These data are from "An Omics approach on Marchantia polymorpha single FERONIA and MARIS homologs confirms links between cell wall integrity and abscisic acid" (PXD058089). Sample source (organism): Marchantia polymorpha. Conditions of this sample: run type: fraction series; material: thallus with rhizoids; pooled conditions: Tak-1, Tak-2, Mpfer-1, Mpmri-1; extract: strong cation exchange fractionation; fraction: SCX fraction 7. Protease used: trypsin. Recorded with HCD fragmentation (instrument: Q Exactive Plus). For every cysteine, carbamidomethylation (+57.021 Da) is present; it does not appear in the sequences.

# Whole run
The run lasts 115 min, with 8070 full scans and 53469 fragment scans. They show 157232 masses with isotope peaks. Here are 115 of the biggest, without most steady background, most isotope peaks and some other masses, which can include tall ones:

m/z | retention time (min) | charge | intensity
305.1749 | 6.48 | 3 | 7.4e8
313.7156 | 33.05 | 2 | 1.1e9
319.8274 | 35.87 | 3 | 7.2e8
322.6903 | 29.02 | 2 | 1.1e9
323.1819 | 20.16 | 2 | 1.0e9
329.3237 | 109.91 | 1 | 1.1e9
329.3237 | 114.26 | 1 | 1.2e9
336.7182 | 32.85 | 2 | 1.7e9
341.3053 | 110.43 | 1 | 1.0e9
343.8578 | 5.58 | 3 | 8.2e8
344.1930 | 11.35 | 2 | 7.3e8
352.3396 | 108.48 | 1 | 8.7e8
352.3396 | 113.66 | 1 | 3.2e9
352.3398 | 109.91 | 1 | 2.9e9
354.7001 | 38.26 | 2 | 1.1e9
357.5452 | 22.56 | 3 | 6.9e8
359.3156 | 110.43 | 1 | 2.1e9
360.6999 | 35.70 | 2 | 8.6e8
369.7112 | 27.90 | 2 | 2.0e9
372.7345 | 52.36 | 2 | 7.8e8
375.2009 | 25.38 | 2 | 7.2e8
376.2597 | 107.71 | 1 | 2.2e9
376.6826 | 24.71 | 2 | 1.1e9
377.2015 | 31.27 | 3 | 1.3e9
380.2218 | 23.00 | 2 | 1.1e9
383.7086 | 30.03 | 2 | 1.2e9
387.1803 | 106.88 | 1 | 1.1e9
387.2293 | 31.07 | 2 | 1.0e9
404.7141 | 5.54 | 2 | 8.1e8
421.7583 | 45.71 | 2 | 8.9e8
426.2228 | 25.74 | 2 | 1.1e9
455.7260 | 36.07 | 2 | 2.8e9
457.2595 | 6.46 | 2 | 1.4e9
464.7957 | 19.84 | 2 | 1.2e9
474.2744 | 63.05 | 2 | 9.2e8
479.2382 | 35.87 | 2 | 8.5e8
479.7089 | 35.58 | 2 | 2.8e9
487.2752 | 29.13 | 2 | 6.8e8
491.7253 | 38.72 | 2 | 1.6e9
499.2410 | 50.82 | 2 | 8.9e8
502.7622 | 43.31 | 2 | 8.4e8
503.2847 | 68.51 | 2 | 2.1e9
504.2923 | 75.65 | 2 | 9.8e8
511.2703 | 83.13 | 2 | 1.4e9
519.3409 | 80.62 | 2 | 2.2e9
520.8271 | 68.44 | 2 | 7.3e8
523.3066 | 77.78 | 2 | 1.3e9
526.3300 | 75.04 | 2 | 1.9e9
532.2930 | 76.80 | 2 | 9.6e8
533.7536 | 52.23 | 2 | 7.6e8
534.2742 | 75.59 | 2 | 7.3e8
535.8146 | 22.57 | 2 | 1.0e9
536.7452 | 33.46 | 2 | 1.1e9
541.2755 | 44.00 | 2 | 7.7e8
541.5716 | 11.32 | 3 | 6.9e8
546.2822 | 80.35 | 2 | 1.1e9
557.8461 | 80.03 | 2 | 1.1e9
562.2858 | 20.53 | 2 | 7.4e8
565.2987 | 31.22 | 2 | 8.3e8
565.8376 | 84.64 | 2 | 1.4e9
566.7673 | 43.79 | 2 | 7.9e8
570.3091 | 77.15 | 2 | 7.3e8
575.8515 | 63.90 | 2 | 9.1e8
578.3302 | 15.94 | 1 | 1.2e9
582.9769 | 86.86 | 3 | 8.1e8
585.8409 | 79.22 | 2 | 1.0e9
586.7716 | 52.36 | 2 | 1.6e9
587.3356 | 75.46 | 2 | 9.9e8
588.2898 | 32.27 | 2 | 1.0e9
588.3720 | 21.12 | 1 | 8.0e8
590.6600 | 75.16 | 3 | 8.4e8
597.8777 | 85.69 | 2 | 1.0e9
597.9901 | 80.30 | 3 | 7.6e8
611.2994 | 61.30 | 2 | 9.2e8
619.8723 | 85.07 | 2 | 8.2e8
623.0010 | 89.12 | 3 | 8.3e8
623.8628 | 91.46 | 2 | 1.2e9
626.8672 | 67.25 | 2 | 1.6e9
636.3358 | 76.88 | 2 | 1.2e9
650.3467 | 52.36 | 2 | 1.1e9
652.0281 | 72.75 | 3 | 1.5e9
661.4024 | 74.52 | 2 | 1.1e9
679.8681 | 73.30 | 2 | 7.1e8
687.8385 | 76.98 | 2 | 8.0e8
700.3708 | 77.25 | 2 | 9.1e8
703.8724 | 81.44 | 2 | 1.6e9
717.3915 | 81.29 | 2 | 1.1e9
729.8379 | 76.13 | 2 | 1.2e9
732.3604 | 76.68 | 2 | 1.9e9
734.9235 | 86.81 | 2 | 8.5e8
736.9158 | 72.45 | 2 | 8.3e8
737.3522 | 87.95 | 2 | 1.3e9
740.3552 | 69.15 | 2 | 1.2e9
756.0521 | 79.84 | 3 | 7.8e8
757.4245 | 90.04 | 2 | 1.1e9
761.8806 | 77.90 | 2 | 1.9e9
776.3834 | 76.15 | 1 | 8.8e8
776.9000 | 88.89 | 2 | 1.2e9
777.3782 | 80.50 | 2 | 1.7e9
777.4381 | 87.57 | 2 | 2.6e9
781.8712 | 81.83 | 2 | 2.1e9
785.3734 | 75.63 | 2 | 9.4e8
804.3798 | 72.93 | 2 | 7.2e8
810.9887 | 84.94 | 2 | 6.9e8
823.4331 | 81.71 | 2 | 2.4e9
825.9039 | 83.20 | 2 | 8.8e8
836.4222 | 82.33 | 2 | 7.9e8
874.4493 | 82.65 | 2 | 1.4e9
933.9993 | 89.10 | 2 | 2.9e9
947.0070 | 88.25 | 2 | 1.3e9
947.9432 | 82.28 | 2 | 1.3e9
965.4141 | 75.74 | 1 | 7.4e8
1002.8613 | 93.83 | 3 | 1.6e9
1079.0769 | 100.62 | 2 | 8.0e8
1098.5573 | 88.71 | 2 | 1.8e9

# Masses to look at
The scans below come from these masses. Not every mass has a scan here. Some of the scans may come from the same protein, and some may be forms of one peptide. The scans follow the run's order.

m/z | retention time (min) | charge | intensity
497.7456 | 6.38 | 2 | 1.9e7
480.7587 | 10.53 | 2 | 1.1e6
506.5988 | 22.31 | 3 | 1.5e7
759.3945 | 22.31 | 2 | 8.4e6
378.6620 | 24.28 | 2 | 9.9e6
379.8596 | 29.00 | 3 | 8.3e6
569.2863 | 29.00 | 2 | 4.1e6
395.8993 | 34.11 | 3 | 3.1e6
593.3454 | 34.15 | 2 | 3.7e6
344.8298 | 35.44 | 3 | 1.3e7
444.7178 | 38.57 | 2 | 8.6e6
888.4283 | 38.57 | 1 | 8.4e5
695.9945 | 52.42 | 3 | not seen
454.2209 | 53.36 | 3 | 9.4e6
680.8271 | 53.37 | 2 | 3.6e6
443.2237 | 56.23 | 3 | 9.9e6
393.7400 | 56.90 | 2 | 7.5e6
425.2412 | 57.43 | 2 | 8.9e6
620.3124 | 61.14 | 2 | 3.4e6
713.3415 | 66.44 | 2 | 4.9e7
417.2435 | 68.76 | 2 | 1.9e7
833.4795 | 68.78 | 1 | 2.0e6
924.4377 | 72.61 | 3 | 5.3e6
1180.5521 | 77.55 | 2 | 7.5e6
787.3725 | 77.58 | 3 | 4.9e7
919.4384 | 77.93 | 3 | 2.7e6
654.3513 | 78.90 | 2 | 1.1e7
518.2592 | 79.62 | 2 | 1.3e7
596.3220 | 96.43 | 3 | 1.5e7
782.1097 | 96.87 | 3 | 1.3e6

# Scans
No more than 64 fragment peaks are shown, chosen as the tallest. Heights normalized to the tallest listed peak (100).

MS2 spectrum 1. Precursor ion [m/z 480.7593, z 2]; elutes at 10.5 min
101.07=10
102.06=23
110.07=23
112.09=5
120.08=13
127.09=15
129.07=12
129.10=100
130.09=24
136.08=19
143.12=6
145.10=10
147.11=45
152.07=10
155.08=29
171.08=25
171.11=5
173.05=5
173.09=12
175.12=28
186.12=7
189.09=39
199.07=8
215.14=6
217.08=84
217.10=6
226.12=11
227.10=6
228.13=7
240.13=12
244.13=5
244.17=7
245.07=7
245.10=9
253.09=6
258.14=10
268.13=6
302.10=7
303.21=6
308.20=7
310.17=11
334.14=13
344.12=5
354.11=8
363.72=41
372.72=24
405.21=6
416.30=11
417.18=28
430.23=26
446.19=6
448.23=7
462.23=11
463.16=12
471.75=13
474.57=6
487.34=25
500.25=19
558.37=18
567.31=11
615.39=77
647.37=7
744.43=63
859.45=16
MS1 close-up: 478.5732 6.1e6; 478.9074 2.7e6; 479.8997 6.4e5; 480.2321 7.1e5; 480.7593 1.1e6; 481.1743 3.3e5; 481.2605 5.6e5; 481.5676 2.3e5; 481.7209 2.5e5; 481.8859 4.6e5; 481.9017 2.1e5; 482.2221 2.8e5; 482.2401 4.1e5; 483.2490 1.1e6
Top hit: TDEGAALRK
Probability correct: 99%
Also possible: none found
Source protein: Glycosyltransferase (AXG93_2145s1990, A0A176VYL1)
Fragment ions:
101.07	GA-CO internal
102.06	immonium E
112.09	immonium R-NH3
129.07	GA internal
129.10	y1-H2O
130.09	y1-NH3
147.11	y1
189.09	a2
199.07	b2-H2O
217.08	b2
245.07	DE internal
302.10	DEG internal
303.21	y2
308.20	y6++
363.72	y7-H2O++
372.72	y7++
416.30	y3
430.23	y8++
471.75	precursor-H2O++
558.37	y5
615.39	y6
744.43	y7
859.45	y8

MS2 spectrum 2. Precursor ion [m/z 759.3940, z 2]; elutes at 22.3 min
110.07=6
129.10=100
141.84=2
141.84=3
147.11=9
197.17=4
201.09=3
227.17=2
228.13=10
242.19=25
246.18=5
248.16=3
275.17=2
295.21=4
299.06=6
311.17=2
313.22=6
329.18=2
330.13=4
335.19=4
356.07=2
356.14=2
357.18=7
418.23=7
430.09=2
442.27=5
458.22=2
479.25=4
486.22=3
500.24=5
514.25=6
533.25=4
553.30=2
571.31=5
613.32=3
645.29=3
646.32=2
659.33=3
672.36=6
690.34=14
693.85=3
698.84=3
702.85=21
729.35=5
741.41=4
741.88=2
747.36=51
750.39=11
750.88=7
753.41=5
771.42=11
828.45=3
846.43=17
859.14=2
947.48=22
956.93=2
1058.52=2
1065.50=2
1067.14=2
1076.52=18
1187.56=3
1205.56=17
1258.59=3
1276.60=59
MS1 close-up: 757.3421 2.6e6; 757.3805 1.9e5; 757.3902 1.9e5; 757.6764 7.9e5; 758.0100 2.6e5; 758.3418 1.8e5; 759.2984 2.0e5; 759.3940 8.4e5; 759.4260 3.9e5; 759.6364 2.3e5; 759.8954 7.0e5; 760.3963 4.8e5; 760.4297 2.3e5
Top hit: LKAEETVGPNGSSTK
Probability correct: 99%
Also possible: none found
Source protein: Glycosyltransferase (AXG93_2145s1990, A0A176VYL1)
Fragment ions:
129.10	y1-H2O
147.11	y1
201.09	AE internal
242.19	b2
248.16	y2
295.21	b3-H2O
311.17	KAE-H2O internal
313.22	b3
329.18	KAE internal
330.13	AEE internal
335.19	y3
442.27	b4
458.22	KAEE internal
479.25	y5
553.30	b5-H2O
571.31	b5
672.36	b6
690.34	y7
693.85	y14-H2O++
702.85	y14++
729.35	y8-H2O
747.36	y8
750.39	precursor-H2O++
750.88	precursor-NH3++
753.41	b7-H2O
771.42	b7
828.45	b8
846.43	y9
947.48	y10
1058.52	y11-H2O
1076.52	y11
1187.56	y12-H2O
1205.56	y12
1258.59	y13-H2O
1276.60	y13

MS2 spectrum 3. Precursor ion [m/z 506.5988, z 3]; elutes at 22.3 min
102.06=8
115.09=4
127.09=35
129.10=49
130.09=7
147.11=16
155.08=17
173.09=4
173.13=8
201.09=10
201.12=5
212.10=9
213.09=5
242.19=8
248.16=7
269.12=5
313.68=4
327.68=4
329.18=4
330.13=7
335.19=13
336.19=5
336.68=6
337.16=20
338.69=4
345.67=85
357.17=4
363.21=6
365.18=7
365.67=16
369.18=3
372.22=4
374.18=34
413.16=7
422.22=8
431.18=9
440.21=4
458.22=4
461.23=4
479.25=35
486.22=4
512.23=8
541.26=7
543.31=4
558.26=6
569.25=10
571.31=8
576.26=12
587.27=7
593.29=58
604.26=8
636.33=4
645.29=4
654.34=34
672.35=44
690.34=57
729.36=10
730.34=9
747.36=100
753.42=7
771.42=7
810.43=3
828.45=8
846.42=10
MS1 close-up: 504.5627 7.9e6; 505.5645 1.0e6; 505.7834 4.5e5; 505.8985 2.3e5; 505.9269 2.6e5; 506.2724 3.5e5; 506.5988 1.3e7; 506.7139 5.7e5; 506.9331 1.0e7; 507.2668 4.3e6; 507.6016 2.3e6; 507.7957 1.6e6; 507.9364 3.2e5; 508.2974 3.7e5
The same neutral mass as scan 2, in a different charge state and at about the same time. Recurring here: that scan's b8, y1, y2, y3, y5, y7, y8 and y9.
Top hit: LKAEETVGPNGSSTK
Probability correct: 99%
Also possible: none found
Source protein: Glycosyltransferase (AXG93_2145s1990, A0A176VYL1)
Fragment ions:
102.06	immonium E
127.09	GP-CO internal
129.10	y1-H2O
130.09	y1-NH3
147.11	y1
155.08	GP internal
173.09	AE-CO internal
173.13	TV-CO internal
201.09	AE internal
201.12	TV internal
212.10	PN internal
242.19	b2
248.16	y2
269.12	GPN internal
327.68	b6-H2O++
329.18	KAE internal
330.13	AEE internal
335.19	y3
337.16	y7-NH3++
345.67	y7++
365.18	y8-H2O++
365.67	y8-NH3++
374.18	y8++
422.22	y4
431.18	AEET internal
458.22	KAEE internal
461.23	y5-H2O
479.25	y5
543.31	a5
571.31	b5
576.26	y6-NH3
593.29	y6
654.34	b6-H2O
672.35	b6
690.34	y7
729.36	y8-H2O
730.34	y8-NH3
747.36	y8
753.42	b7-H2O
771.42	b7
810.43	b8-H2O
828.45	b8
846.42	y9

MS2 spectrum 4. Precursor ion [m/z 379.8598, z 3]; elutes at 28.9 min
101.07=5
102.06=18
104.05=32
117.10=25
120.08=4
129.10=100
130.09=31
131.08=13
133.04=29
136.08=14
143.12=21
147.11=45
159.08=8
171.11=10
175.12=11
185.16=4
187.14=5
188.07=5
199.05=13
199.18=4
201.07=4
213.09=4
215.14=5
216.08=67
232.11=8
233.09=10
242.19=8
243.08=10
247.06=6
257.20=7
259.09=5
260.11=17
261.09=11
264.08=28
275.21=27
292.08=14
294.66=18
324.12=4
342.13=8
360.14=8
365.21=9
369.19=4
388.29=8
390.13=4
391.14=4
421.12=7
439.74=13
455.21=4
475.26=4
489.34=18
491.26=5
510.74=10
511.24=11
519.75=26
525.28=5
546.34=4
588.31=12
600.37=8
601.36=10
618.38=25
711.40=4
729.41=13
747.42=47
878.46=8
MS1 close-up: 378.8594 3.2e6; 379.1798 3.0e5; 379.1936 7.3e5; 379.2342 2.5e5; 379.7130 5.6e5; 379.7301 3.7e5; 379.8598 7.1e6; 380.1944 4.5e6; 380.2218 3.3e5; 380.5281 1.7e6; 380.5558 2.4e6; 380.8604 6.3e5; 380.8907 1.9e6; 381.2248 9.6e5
Top hit: VCMEETLKK
Probability correct: 99%
Also possible: none found
Source protein: glycerol kinase (AXG93_3271s1040, A0A176VPF7)
Fragment ions:
102.06	immonium E
104.05	immonium M
129.10	y1-H2O
130.09	y1-NH3
133.04	immonium C(cam)
147.11	y1
232.11	a2
257.20	y2-H2O
260.11	b2
275.21	y2
342.13	EET-H2O internal
360.14	EET internal
365.21	y6-H2O++
388.29	y3
390.13	MEE internal
391.14	b3
421.12	CME internal
439.74	y7++
489.34	y4
510.74	y8-H2O++
511.24	y8-NH3++
519.75	y8++
600.37	y5-H2O
618.38	y5
729.41	y6-H2O
747.42	y6
878.46	y7

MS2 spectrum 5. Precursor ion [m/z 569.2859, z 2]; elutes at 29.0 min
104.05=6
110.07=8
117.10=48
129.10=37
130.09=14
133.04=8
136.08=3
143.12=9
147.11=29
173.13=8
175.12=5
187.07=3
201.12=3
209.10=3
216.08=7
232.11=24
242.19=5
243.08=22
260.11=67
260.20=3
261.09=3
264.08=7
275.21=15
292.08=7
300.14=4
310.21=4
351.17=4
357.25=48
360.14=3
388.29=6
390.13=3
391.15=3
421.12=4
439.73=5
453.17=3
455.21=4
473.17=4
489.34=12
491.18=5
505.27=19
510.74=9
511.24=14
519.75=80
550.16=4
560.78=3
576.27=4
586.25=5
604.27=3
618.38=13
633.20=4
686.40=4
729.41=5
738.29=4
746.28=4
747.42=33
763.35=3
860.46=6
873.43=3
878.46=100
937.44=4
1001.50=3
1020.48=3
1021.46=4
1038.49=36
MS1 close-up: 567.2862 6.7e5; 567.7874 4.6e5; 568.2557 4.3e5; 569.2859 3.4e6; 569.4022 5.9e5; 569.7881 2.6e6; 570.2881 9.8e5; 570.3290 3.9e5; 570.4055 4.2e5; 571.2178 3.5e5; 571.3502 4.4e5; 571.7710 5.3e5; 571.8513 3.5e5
Same neutral mass as scan 4, in a different charge state and at about the same time. The peaks in common include that scan's y2, y3, y4, y5, y6, y7, y7++ and y8++.
Top hit: VCMEETLKK
Probability correct: 99%
Also possible: none found
Source protein: glycerol kinase (AXG93_3271s1040, A0A176VPF7)
Fragment ions:
104.05	immonium M
129.10	y1-H2O
130.09	y1-NH3
133.04	immonium C(cam)
147.11	y1
232.11	a2
242.19	LK internal
243.08	ME-H2O internal
260.11	b2
261.09	ME internal
264.08	CM-CO internal
275.21	y2
292.08	CM internal
360.14	EET internal
388.29	y3
390.13	MEE internal
391.15	b3
421.12	CME internal
439.73	y7++
489.34	y4
491.18	MEET internal
510.74	y8-H2O++
511.24	y8-NH3++
519.75	y8++
550.16	CMEE internal
618.38	y5
729.41	y6-H2O
747.42	y6
860.46	y7-H2O
878.46	y7
1020.48	y8-H2O
1038.49	y8

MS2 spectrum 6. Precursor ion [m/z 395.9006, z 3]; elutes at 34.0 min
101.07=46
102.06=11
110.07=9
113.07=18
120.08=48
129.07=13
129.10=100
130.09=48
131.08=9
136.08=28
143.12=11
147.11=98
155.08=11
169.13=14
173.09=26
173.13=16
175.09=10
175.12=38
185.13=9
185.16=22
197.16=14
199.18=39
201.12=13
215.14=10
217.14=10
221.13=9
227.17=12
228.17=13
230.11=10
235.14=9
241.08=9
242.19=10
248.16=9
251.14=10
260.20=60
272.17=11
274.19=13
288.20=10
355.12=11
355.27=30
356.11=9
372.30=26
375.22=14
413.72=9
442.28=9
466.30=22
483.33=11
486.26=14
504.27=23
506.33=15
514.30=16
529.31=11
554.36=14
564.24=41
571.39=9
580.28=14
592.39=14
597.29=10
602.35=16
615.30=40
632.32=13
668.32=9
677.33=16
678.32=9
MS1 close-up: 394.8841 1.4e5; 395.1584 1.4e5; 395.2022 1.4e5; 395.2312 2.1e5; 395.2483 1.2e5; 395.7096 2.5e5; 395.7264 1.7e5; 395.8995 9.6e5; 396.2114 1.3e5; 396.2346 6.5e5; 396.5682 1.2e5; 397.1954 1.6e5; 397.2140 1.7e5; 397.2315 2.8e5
Top hit: KLLQAQEDIK
Probability correct: 99%
Also possible: none found
Source protein: Ubiquitin carboxyl-terminal hydrolase (AXG93_4905s1260, A0A176VKY2)
Fragment ions:
101.07	immonium Q
102.06	immonium E
129.10	y1-H2O
130.09	y1-NH3
147.11	y1
169.13	b3-H2O++
242.19	b2
260.20	y2
355.27	b3
375.22	y3
466.30	b4-NH3
483.33	b4
486.26	y4-H2O
504.27	y4
554.36	b5
615.30	y5-NH3
632.32	y5

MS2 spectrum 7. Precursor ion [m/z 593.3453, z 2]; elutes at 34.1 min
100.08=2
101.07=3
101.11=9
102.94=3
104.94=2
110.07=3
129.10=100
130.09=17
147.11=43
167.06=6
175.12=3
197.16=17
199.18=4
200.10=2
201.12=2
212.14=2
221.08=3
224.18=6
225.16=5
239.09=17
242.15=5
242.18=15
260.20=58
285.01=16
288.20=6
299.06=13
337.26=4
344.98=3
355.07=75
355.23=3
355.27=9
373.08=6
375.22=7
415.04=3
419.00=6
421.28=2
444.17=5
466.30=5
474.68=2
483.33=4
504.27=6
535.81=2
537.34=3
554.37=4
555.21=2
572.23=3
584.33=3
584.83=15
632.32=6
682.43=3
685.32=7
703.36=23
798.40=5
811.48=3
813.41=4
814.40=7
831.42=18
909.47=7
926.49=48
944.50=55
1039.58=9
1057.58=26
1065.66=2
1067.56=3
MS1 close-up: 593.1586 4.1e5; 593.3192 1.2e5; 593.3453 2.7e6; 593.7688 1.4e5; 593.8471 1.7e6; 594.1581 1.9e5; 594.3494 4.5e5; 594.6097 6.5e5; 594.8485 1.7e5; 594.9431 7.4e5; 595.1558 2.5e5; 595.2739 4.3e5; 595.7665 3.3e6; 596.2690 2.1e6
Same neutral mass as scan 6, at another charge and at about the same time. Shared peaks include scan 6's b3, b4, b5, y1, y2, y3, y4 and y5.
Top hit: KLLQAQEDIK
Probability correct: 99%
Also possible: none found
Source protein: Ubiquitin carboxyl-terminal hydrolase (AXG93_4905s1260, A0A176VKY2)
Fragment ions:
101.07	immonium Q
101.11	a1
129.10	y1-H2O
130.09	y1-NH3
147.11	y1
200.10	QA internal
224.18	b2-H2O
225.16	b2-NH3
242.15	LQ internal
242.18	b2
260.20	y2
337.26	b3-H2O
355.23	LLQ internal
355.27	b3
375.22	y3
444.17	AQED internal
466.30	b4-NH3
483.33	b4
504.27	y4
537.34	b5-NH3
554.37	b5
584.33	precursor-H2O++
584.83	precursor-NH3++
632.32	y5
682.43	b6
703.36	y6
811.48	b7
813.41	y7-H2O
814.40	y7-NH3
831.42	y7
909.47	b8-NH3
926.49	b8
944.50	y8
1039.58	b9
1057.58	y9

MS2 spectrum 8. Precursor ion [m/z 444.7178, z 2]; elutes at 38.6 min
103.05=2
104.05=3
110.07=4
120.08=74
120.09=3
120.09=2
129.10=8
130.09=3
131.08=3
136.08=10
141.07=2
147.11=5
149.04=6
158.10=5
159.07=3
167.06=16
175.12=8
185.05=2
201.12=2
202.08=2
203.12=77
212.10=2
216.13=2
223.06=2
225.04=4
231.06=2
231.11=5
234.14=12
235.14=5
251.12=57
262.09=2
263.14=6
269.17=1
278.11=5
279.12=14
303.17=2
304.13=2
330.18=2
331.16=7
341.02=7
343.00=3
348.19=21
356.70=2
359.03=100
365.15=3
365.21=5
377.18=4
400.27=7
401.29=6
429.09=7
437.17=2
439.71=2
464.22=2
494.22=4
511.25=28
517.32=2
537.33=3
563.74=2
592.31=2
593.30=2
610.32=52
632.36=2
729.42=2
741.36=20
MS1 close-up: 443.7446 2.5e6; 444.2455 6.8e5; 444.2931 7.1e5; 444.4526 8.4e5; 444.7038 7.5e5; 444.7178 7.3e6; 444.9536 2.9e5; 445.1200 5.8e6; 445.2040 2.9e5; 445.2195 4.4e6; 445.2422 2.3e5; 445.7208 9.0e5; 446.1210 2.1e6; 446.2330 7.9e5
Top hit: FMVYNSK
Probability correct: 99%
Also possible: none found
Source protein: glycerol kinase (AXG93_3271s1040, A0A176VPF7)
Fragment ions:
104.05	immonium M
120.08	immonium F
129.10	y1-H2O
130.09	y1-NH3
136.08	immonium Y
147.11	y1
202.08	NS internal
216.13	y2-H2O
231.11	MV internal
234.14	y2
235.14	VY-CO internal
251.12	a2
263.14	VY internal
278.11	YN internal
279.12	b2
330.18	y3-H2O
331.16	y3-NH3
348.19	y3
365.15	YNS internal
377.18	VYN internal
494.22	y4-NH3
511.25	y4
592.31	y5-H2O
610.32	y5
741.36	y6

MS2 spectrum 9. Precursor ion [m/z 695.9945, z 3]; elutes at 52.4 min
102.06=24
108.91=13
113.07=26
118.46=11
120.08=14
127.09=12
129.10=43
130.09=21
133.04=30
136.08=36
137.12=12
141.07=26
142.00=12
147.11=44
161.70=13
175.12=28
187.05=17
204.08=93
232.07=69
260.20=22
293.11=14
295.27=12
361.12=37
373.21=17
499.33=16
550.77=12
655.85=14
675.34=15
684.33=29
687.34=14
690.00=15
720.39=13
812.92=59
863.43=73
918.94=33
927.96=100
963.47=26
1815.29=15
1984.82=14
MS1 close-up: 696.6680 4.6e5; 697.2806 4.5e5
Top hit: CAETGEQSVDRETVYTLK
Probability correct: 90%
Also possible: none found
Source protein: Ubiquitin carboxyl-terminal hydrolase (AXG93_4905s1260, A0A176VKY2)
Fragment ions:
102.06	immonium E
129.10	y1-H2O
130.09	y1-NH3
133.04	a1
136.08	immonium Y
147.11	y1
204.08	a2
232.07	b2
260.20	y2
361.12	b3
655.85	y11++
690.00	precursor-H2O+++
812.92	y14++
863.43	y15++
927.96	y16++
963.47	y17++

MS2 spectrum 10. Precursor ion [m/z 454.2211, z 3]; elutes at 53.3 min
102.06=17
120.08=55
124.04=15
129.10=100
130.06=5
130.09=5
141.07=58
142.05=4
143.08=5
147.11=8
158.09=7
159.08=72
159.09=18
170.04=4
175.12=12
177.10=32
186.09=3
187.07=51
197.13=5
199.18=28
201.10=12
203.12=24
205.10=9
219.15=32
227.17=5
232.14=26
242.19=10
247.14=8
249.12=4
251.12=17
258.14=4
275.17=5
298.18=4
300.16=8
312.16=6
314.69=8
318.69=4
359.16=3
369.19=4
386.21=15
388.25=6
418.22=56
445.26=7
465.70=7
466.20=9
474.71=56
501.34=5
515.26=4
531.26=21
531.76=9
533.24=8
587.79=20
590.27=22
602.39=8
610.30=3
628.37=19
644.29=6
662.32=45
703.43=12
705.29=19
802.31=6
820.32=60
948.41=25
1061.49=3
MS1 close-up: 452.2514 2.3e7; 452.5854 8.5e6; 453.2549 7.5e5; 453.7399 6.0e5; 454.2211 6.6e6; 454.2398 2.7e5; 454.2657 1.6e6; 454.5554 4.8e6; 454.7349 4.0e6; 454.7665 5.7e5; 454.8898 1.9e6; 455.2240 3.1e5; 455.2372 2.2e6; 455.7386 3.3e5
Top hit: GELLKDDGDWGR
Probability correct: 99%
Also possible: none found
Source protein: Ubiquitin carboxyl-terminal hydrolase (AXG93_4905s1260, A0A176VKY2)
Fragment ions:
102.06	immonium E
158.09	y1-NH3
159.08	a2
159.09	immonium W
175.12	y1
187.07	b2
199.18	LL-CO internal
201.10	y3-NH3++
227.17	LL internal
232.14	y2
242.19	LK internal
300.16	b3
359.16	KDD internal
418.22	y3
465.70	y8-H2O++
466.20	y8-NH3++
474.71	y8++
533.24	y4
587.79	y10++
590.27	y5
705.29	y6
802.31	y7-H2O
820.32	y7
948.41	y8
1061.49	y9

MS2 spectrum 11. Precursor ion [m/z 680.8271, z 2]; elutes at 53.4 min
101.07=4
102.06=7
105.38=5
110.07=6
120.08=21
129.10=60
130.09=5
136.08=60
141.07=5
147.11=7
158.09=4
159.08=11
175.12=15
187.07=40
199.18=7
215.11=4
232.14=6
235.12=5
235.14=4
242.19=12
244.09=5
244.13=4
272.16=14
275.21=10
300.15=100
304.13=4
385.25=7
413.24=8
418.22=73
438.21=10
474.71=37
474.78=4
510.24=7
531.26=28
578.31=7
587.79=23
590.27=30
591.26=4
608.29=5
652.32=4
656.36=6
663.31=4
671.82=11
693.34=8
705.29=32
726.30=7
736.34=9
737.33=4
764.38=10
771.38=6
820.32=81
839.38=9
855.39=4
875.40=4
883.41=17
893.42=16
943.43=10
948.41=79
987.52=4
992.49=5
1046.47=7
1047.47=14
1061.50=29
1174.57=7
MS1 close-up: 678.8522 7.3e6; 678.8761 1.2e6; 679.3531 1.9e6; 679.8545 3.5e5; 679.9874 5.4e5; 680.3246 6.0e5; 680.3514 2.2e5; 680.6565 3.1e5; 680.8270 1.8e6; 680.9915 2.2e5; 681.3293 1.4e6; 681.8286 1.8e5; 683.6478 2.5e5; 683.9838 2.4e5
Same neutral mass as scan 10, in a different charge state and at about the same time. The peaks in common include that scan's y3, y5, y6, y7, y8, y8++, y9 and y10++.
Top hit: GELLKDDGDWGR
Probability correct: 99%
Also possible: none found
Source protein: Ubiquitin carboxyl-terminal hydrolase (AXG93_4905s1260, A0A176VKY2)
Fragment ions:
102.06	immonium E
158.09	y1-NH3
159.08	a2
175.12	y1
187.07	b2
215.11	y2-NH3
232.14	y2
242.19	LK internal
244.13	KD internal
272.16	a3
300.15	b3
385.25	a4
413.24	b4
418.22	y3
474.71	y8++
531.26	y9++
587.79	y10++
590.27	y5
652.32	y11++
656.36	b6
671.82	precursor-H2O++
705.29	y6
820.32	y7
943.43	b9
948.41	y8
1061.50	y9
1174.57	y10
Further peaks fit a co-eluting peptide: DQLHNAGFYVEADTSDKK (3+), giving y1 147.11, b2 244.09, y2 275.21, y5 578.31, y6 693.34, b7 736.34, y7 764.38, b8 883.41, y8 893.42, y9 992.49, b9 1046.47

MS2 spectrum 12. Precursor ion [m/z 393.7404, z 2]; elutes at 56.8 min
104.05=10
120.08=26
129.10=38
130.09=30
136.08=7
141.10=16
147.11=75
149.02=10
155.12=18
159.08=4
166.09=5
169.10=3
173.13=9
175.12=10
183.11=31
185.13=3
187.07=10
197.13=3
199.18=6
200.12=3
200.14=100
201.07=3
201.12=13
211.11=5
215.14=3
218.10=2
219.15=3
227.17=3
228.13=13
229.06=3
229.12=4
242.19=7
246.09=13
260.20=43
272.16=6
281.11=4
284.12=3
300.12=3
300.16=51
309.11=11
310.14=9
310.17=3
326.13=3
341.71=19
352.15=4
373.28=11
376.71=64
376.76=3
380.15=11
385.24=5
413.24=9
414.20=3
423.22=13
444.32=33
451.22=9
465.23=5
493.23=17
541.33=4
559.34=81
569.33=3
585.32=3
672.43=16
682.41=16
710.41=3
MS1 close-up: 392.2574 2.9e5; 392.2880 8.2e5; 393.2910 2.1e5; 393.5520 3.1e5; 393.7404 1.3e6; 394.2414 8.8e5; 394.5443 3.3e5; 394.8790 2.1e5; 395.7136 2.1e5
Top hit: NLDALIK
Probability correct: 99%
Also possible: none found
Source protein: Glycosyltransferase (AXG93_2145s1990, A0A176VYL1)
Fragment ions:
129.10	y1-H2O
130.09	y1-NH3
147.11	y1
159.08	DA-CO internal
185.13	AL internal
187.07	DA internal
199.18	LI-CO internal
200.14	a2
201.12	LD-CO internal
211.11	b2-NH3
227.17	LI internal
228.13	b2
229.12	LD internal
242.19	y2-H2O
260.20	y2
300.16	LDA internal
326.13	b3-NH3
373.28	y3
413.24	LDAL internal
414.20	b4
444.32	y4
541.33	y5-H2O
559.34	y5
672.43	y6

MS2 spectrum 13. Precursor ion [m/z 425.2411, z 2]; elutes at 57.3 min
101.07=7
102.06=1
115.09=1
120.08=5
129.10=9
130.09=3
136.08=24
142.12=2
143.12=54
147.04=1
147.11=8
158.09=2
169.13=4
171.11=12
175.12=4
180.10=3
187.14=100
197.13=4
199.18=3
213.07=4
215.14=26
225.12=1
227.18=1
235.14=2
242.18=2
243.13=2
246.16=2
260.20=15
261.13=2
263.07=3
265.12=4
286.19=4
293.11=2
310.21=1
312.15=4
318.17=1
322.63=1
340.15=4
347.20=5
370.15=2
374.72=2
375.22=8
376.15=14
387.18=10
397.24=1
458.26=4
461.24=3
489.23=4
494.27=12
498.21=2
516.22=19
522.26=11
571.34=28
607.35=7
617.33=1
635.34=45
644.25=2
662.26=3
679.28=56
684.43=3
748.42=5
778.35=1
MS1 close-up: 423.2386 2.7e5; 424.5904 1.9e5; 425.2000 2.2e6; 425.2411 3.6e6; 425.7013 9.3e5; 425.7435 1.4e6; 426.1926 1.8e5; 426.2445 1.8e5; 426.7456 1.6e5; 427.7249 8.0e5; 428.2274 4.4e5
Top hit: TLLM[+15.9949]DLK
Probability correct: 99%
Also possible: none found
Source protein: glycerol kinase (AXG93_3271s1040, A0A176VPF7)
Fragment ions:
129.10	y1-H2O
130.09	y1-NH3
147.11	y1
187.14	a2
197.13	b2-H2O
199.18	LL-CO internal
215.14	b2
227.18	LL internal
242.18	y2-H2O
260.20	y2
261.13	LM[+15.9949] internal
263.07	M[+15.9949]D internal
310.21	b3-H2O
318.17	y5++
374.72	y6++
375.22	y3
376.15	LM[+15.9949]D internal
458.26	y4-CH4SO
489.23	LLM[+15.9949]D internal
522.26	y4
571.34	y5-CH4SO
617.33	y5-H2O
635.34	y5
684.43	y6-CH4SO
748.42	y6

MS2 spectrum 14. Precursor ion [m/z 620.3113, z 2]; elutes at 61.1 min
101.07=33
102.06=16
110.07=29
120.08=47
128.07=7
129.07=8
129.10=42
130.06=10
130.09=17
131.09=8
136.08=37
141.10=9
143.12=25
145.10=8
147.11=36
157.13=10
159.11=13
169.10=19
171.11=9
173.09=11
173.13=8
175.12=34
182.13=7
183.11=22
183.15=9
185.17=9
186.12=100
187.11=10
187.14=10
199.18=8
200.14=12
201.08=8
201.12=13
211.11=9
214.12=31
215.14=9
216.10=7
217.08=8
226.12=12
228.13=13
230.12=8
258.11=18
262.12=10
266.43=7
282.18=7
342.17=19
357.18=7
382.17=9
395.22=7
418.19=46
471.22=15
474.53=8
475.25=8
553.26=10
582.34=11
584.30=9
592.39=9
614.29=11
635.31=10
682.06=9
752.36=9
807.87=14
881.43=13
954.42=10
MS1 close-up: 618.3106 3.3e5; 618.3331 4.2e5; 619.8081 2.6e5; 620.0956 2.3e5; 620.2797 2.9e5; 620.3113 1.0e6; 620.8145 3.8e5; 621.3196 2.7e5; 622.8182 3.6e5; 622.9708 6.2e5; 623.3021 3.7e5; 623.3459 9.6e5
Top hit: no reliable match

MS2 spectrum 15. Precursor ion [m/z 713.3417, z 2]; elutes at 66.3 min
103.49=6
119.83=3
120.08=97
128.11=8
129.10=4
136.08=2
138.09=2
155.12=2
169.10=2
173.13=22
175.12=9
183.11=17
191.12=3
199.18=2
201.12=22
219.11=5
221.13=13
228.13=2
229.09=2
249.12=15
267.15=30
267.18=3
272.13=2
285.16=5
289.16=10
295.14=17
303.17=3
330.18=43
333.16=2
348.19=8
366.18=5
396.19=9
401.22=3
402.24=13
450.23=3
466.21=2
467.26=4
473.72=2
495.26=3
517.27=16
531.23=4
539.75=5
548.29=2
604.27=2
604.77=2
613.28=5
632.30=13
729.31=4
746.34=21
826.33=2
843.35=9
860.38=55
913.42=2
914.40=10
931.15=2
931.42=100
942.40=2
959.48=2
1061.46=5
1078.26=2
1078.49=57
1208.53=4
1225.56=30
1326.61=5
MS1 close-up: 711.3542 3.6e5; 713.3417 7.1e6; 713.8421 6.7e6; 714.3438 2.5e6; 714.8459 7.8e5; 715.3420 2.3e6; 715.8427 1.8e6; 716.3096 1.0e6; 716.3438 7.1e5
Top hit: VTFFANNDDINR
Probability correct: 99%
Also possible: none found
Source protein: Glycosyltransferase (AXG93_2145s1990, A0A176VYL1)
Fragment ions:
120.08	immonium F
173.13	a2
175.12	y1
183.11	b2-H2O
191.12	FA-CO internal
201.12	b2
219.11	FA internal
221.13	TF-CO internal
228.13	IN internal
229.09	NN internal
249.12	TF internal
267.15	FF-CO internal
272.13	y2-NH3
289.16	y2
295.14	FF internal
330.18	b3-H2O
333.16	FAN internal
348.19	b3
366.18	FFA internal
396.19	TFF internal
402.24	y3
466.21	y8++
467.26	a4
495.26	b4
517.27	y4
531.23	y9-NH3++
539.75	y9++
548.29	b5-H2O
604.27	y10-H2O++
604.77	y10-NH3++
613.28	y10++
632.30	y5
729.31	y6-NH3
746.34	y6
843.35	y7-NH3
860.38	y7
913.42	y8-H2O
914.40	y8-NH3
931.42	y8
1061.46	y9-NH3
1078.49	y9
1208.53	y10-NH3
1225.56	y10
1326.61	y11

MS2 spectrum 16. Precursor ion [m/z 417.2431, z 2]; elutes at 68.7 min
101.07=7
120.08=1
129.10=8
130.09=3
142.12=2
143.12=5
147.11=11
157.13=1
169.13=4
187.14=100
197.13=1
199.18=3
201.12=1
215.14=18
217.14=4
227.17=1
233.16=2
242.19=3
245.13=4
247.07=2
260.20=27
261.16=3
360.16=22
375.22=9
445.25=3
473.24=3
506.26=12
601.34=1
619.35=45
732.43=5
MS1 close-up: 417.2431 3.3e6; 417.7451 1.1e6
Relative to scan 13, this peptide measures about 16.00 Da lighter. Shared peaks include scan 13's b2, y1, y2 and y3. Moved by the same mass: that scan's y4 to 506.26, y5 to 619.35, y6 to 732.43.
Top hit: TLLMDLK
Probability correct: 99%
Also possible: none found
Source protein: glycerol kinase (AXG93_3271s1040, A0A176VPF7)
Fragment ions:
129.10	y1-H2O
130.09	y1-NH3
147.11	y1
187.14	a2
197.13	b2-H2O
199.18	LL-CO internal
215.14	b2
217.14	LM-CO internal
227.17	LL internal
242.19	y2-H2O
245.13	LM internal
247.07	MD internal
260.20	y2
360.16	LMD internal
375.22	y3
473.24	LLMD internal
506.26	y4
601.34	y5-H2O
619.35	y5
732.43	y6

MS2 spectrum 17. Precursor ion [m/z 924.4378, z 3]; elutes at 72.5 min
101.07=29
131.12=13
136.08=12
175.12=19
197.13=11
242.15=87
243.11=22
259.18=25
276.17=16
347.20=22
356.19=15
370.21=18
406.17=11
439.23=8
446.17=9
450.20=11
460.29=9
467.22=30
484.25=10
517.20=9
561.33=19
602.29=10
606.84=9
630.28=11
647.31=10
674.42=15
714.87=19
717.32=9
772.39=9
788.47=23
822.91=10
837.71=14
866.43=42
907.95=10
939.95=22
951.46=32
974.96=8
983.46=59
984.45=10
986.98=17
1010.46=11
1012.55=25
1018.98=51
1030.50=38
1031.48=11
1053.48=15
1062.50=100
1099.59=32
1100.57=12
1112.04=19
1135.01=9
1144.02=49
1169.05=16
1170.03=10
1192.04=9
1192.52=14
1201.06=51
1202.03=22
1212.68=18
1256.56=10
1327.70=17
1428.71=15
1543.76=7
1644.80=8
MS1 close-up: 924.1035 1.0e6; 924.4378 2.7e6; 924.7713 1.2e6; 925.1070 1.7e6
Top hit: GALQNYSASM[+15.9949]STDTDLSSHNLTLATR at M+1
Probability correct: 99%
Also possible: none found
Source protein: Ubiquitin carboxyl-terminal hydrolase (AXG93_4905s1260, A0A176VKY2)
Fragment ions:
101.07	a2
136.08	immonium Y
175.12	y1
242.15	b3
243.11	QN internal
276.17	y2
347.20	y3
356.19	LQN internal
370.21	b4
406.17	QNY internal
460.29	y4
467.22	b5-NH3
484.25	b5
561.33	y5
606.84	y11++
630.28	b6-NH3
647.31	b6
674.42	y6
714.87	y13++
717.32	b7-NH3
772.39	y14++
788.47	y7
822.91	y15++
866.43	y16++
907.95	y17-CH4SO++
939.95	y17++
951.46	y18-CH4SO++
974.96	y18-NH3++
983.46	y18++
986.98	y19-CH4SO++
1010.46	y19-NH3++
1012.55	y9
1018.98	y19++
1030.50	y20-CH4SO++
1053.48	y20-H2O++
1062.50	y20++
1099.59	y10
1135.01	y21-H2O++
1144.02	y21++
1169.05	y22-CH4SO++
1192.04	y22-H2O++
1192.52	y22-NH3++
1201.06	y22++
1212.68	y11
1256.56	y23-NH3++
1327.70	y12
1543.76	y14
1644.80	y15

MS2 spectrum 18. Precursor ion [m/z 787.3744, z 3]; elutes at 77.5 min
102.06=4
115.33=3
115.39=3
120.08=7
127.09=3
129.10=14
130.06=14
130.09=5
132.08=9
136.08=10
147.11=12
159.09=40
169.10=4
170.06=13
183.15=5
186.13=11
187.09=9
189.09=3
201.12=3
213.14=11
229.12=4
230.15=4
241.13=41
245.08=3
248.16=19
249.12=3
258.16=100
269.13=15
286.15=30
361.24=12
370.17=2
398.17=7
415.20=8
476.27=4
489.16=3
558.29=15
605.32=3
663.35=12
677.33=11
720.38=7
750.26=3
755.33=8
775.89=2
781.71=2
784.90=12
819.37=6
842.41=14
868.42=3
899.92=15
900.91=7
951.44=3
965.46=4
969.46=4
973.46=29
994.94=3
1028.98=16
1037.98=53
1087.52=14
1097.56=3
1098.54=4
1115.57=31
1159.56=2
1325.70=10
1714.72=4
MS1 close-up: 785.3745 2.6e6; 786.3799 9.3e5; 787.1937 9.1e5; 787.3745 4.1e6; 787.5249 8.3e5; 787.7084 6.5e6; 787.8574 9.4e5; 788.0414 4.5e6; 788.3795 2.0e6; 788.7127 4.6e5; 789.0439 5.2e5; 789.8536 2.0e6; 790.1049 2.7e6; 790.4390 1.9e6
Top hit: WVEFDDENPIPQREEDITK
Probability correct: 99%
Also possible: none found
Source protein: Ubiquitin carboxyl-terminal hydrolase (AXG93_4905s1260, A0A176VKY2)
Fragment ions:
102.06	immonium E
120.08	immonium F
129.10	y1-H2O
130.09	y1-NH3
147.11	y1
159.09	immonium W
201.12	VE-CO internal
229.12	VE internal
230.15	y2-H2O
245.08	DE internal
248.16	y2
258.16	a2
286.15	b2
361.24	y3
415.20	b3
476.27	y4
558.29	y9++
605.32	y5
663.35	y11++
720.38	y12++
755.33	PQREED internal
775.89	y13-H2O++
784.90	y13++
842.41	y14++
899.92	y15++
973.46	y16++
1028.98	y17-H2O++
1037.98	y17++
1087.52	y18++
1097.56	y9-H2O
1098.54	y9-NH3
1115.57	y9
1325.70	y11

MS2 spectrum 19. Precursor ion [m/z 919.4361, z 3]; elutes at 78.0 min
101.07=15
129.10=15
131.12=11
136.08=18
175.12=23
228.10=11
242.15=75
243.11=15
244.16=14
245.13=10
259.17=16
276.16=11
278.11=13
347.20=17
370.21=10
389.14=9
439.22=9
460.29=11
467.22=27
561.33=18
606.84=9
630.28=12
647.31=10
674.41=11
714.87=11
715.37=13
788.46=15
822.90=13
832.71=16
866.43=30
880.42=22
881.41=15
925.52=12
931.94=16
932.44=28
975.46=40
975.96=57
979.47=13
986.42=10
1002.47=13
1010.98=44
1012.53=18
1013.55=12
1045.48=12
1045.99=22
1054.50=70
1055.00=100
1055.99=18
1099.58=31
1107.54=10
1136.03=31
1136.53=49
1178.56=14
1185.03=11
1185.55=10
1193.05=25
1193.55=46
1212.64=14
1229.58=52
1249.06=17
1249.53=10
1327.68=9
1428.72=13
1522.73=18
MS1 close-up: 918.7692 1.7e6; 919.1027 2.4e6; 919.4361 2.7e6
Top hit: GALQNYSASMSTDTDLSSHNLTLATR at M+2
Probability correct: 95%
Also possible: none found
Source protein: Ubiquitin carboxyl-terminal hydrolase (AXG93_4905s1260, A0A176VKY2)
Fragment ions:
101.07	a2
136.08	immonium Y
175.12	y1
242.15	b3
243.11	QN internal
276.16	y2
278.11	NY internal
347.20	y3
370.21	b4
460.29	y4
467.22	b5-NH3
561.33	y5
606.84	y11++
630.28	b6-NH3
647.31	b6
674.41	y6
714.87	y13++
715.37	y13++ isotope
788.46	y7
822.90	y15++
866.43	y16++
925.52	y8
931.94	y17++
932.44	y17++ isotope
975.46	y18++
975.96	y18++ isotope
1002.47	y19-NH3++
1010.98	y19++
1045.48	y20-H2O++
1045.99	y20-NH3++
1054.50	y20++
1055.00	y20++ isotope
1099.58	y10
1136.03	y21++
1136.53	y21++ isotope
1193.05	y22++
1193.55	y22++ isotope
1327.68	y12
1428.72	y13

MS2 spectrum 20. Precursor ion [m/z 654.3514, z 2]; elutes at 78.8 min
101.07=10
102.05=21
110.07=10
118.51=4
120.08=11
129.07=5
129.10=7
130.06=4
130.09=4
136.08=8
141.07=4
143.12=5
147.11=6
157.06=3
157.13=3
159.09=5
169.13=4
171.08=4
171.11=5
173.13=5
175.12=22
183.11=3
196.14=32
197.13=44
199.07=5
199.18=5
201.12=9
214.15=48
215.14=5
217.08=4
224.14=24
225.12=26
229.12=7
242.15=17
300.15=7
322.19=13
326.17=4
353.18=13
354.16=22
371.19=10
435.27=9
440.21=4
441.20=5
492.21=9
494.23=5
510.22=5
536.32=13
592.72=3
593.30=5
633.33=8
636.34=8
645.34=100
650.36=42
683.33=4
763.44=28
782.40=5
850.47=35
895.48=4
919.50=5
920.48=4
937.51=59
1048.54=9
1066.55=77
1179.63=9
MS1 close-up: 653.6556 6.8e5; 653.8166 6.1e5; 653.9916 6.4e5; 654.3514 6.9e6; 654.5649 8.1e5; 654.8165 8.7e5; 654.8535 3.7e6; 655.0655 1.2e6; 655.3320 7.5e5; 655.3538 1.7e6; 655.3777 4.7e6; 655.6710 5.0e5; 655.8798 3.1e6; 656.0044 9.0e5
Top hit: QLESSINTLFR
Probability correct: 99%
Also possible: none found
Source protein: Glycosyltransferase (AXG93_2145s1990, A0A176VYL1)
Fragment ions:
101.07	a1
102.05	immonium E
120.08	immonium F
173.13	SI-CO internal
175.12	y1
183.11	SI-H2O internal
197.13	TL-H2O internal
199.07	ES-H2O internal
201.12	SI internal
214.15	a2
215.14	TL internal
217.08	ES internal
224.14	b2-H2O
225.12	b2-NH3
242.15	b2
322.19	y2
353.18	b3-H2O
354.16	b3-NH3
371.19	b3
435.27	y3
440.21	b4-H2O
441.20	b4-NH3
536.32	y4
633.33	y5-NH3
645.34	precursor-H2O++
650.36	y5
763.44	y6
850.47	y7
919.50	y8-H2O
920.48	y8-NH3
937.51	y8
1048.54	y9-H2O
1066.55	y9
1179.63	y10

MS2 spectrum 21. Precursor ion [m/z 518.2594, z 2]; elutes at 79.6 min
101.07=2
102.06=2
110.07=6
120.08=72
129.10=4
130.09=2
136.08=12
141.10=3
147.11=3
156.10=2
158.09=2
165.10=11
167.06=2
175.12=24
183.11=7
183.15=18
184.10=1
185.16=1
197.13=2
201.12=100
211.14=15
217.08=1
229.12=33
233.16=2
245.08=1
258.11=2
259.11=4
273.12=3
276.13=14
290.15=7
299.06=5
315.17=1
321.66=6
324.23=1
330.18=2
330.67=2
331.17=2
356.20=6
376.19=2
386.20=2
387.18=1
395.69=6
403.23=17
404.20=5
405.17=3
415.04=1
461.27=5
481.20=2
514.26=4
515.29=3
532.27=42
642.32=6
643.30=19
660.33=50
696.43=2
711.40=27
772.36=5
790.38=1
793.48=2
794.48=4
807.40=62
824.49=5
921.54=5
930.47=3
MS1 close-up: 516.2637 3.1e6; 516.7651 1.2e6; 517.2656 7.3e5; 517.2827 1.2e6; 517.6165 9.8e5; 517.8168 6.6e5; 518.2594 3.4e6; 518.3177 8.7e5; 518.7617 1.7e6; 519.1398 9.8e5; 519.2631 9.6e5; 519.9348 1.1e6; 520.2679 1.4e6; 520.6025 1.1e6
Top hit: DLFQELDR
Probability correct: 99%
Also possible: none found
Source protein: Ubiquitin carboxyl-terminal hydrolase (AXG93_4905s1260, A0A176VKY2)
Fragment ions:
101.07	immonium Q
102.06	immonium E
120.08	immonium F
158.09	y1-NH3
175.12	y1
201.12	a2
229.12	b2
258.11	QE internal
273.12	y2-NH3
276.13	FQ internal
290.15	y2
321.66	y5-H2O++
330.67	y5++
376.19	b3
386.20	y3-NH3
395.69	y6-NH3++
403.23	y3
404.20	y6++
405.17	FQE internal
514.26	y4-H2O
532.27	y4
642.32	y5-H2O
643.30	y5-NH3
660.33	y5
790.38	y6-NH3
807.40	y6

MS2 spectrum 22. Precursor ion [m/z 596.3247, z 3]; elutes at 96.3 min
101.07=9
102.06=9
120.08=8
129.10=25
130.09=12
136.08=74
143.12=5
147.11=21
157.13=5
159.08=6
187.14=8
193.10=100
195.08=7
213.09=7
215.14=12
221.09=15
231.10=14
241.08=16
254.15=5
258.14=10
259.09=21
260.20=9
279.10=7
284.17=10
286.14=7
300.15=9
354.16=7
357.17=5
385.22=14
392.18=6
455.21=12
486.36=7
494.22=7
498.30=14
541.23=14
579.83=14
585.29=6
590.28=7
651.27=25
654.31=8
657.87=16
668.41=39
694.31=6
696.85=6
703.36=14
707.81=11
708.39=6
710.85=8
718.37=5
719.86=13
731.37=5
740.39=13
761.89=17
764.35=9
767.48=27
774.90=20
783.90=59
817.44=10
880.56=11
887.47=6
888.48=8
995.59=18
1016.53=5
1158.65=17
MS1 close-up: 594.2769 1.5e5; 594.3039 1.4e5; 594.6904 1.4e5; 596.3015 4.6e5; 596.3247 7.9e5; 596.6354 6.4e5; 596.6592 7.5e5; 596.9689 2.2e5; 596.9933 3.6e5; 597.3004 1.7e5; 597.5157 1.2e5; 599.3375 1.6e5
Top hit: EELTGVYDLVAVLTHK
Probability correct: 99%
Also possible: none found
Source protein: Ubiquitin carboxyl-terminal hydrolase (AXG93_4905s1260, A0A176VKY2)
Fragment ions:
102.06	a1
129.10	y1-H2O
130.09	y1-NH3
136.08	immonium Y
147.11	y1
159.08	TG internal
187.14	LT-CO internal
215.14	LT internal
231.10	a2
241.08	b2-H2O
258.14	TGV internal
259.09	b2
279.10	YD internal
284.17	y2
354.16	b3-H2O
385.22	y3
392.18	YDL internal
455.21	b4-H2O
498.30	y4
579.83	y10++
657.87	y12++
668.41	y6
708.39	y13++
767.48	y7
880.56	y8
995.59	y9
1158.65	y10
Further peaks fit a co-eluting peptide: ADVAEVAIQALLNEEAK (3+), giving b3 286.14, b4 357.17, b6 585.29, y6 703.36, y8 887.47

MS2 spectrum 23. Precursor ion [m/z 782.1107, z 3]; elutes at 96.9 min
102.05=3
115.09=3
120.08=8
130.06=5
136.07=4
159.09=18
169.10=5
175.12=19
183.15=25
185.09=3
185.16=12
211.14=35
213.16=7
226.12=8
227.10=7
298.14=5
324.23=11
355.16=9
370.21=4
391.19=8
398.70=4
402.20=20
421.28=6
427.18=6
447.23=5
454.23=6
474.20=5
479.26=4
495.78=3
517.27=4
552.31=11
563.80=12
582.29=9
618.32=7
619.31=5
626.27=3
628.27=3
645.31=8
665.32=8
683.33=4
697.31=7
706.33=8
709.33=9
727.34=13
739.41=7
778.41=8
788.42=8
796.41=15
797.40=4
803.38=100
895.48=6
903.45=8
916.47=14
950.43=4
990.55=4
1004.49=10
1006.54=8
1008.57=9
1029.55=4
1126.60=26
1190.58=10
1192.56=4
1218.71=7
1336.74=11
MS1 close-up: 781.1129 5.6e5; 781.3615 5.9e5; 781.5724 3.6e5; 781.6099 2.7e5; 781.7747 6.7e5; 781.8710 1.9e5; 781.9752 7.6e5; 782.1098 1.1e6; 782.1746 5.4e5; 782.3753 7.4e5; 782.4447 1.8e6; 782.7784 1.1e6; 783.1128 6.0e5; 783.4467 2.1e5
Top hit: LVPEQVQTLPLPLLPSLDTDR
Probability correct: 99%
Also possible: none found
Source protein: C2 domain-containing protein (AXG93_3810s1000, A0A176VE83)
Fragment ions:
102.05	immonium E
175.12	y1
183.15	LP-CO internal
185.09	PS internal
185.16	a2
211.14	LP internal
213.16	b2
227.10	PE internal
324.23	LPL internal
355.16	PEQ internal
391.19	y3
402.20	y7++
421.28	LPLP internal
454.23	VPEQ internal
563.80	y10++
582.29	PEQVQ internal
619.31	y5
683.33	PEQVQT internal
706.33	y6
803.38	y7
895.48	b8
916.47	y8
990.55	b9-H2O
1008.57	b9
1029.55	y9
1126.60	y10
1336.74	y12

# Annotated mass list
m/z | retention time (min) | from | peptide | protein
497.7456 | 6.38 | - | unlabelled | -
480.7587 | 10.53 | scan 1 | TDEGAALRK | Glycosyltransferase (A0A176VYL1)
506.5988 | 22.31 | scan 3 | LKAEETVGPNGSSTK | Glycosyltransferase (A0A176VYL1)
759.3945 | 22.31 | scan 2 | LKAEETVGPNGSSTK | Glycosyltransferase (A0A176VYL1)
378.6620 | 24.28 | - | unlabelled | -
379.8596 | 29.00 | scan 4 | VCMEETLKK | glycerol kinase (A0A176VPF7)
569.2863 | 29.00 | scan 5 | VCMEETLKK | glycerol kinase (A0A176VPF7)
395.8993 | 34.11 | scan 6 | KLLQAQEDIK | Ubiquitin carboxyl-terminal hydrolase (A0A176VKY2)
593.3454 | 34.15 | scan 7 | KLLQAQEDIK | Ubiquitin carboxyl-terminal hydrolase (A0A176VKY2)
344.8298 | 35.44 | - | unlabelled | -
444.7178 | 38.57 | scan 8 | FMVYNSK | glycerol kinase (A0A176VPF7)
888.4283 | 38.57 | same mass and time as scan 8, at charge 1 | FMVYNSK | glycerol kinase (A0A176VPF7)
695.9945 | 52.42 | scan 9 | CAETGEQSVDRETVYTLK | Ubiquitin carboxyl-terminal hydrolase (A0A176VKY2)
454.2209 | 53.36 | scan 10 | GELLKDDGDWGR | Ubiquitin carboxyl-terminal hydrolase (A0A176VKY2)
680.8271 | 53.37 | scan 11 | GELLKDDGDWGR | Ubiquitin carboxyl-terminal hydrolase (A0A176VKY2)
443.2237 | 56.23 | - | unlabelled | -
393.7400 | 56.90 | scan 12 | NLDALIK | Glycosyltransferase (A0A176VYL1)
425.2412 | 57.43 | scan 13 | TLLM[+15.9949]DLK | glycerol kinase (A0A176VPF7)
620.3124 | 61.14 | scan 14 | unlabelled | -
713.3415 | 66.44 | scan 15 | VTFFANNDDINR | Glycosyltransferase (A0A176VYL1)
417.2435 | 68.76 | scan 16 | TLLMDLK | glycerol kinase (A0A176VPF7)
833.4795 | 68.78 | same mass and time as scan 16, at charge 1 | TLLMDLK | glycerol kinase (A0A176VPF7)
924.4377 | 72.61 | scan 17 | GALQNYSASM[+15.9949]STDTDLSSHNLTLATR at M+1 | Ubiquitin carboxyl-terminal hydrolase (A0A176VKY2)
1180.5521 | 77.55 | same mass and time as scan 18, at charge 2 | WVEFDDENPIPQREEDITK | Ubiquitin carboxyl-terminal hydrolase (A0A176VKY2)
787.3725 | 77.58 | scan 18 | WVEFDDENPIPQREEDITK | Ubiquitin carboxyl-terminal hydrolase (A0A176VKY2)
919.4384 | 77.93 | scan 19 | GALQNYSASMSTDTDLSSHNLTLATR at M+2 | Ubiquitin carboxyl-terminal hydrolase (A0A176VKY2)
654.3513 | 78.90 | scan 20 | QLESSINTLFR | Glycosyltransferase (A0A176VYL1)
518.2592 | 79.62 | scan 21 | DLFQELDR | Ubiquitin carboxyl-terminal hydrolase (A0A176VKY2)
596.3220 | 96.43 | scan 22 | EELTGVYDLVAVLTHK | Ubiquitin carboxyl-terminal hydrolase (A0A176VKY2)
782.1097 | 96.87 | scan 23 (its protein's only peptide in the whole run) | LVPEQVQTLPLPLLPSLDTDR | C2 domain-containing protein (A0A176VE83) (rests on one peptide)

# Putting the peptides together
- Scans 1, 2, 3, 12, 15 and 20: 5 peptides of Glycosyltransferase (AXG93_2145s1990, A0A176VYL1). These scans cover residues 44-55, 214-220, 439-458 and 465-479 of its 504 residues.
- Scans 4, 5, 8, 13 and 16: 3 peptides of glycerol kinase (AXG93_3271s1040, A0A176VPF7). These scans cover residues 19-25, 59-67 and 196-202 of its 573 residues.
- Scans 6, 7, 9, 10, 11, 17, 18, 19, 21 and 22: 7 peptides of Ubiquitin carboxyl-terminal hydrolase (AXG93_4905s1260, A0A176VKY2). These scans cover residues 48-59, 131-164, 242-259, 354-363, 398-413 and 433-451 of its 508 residues.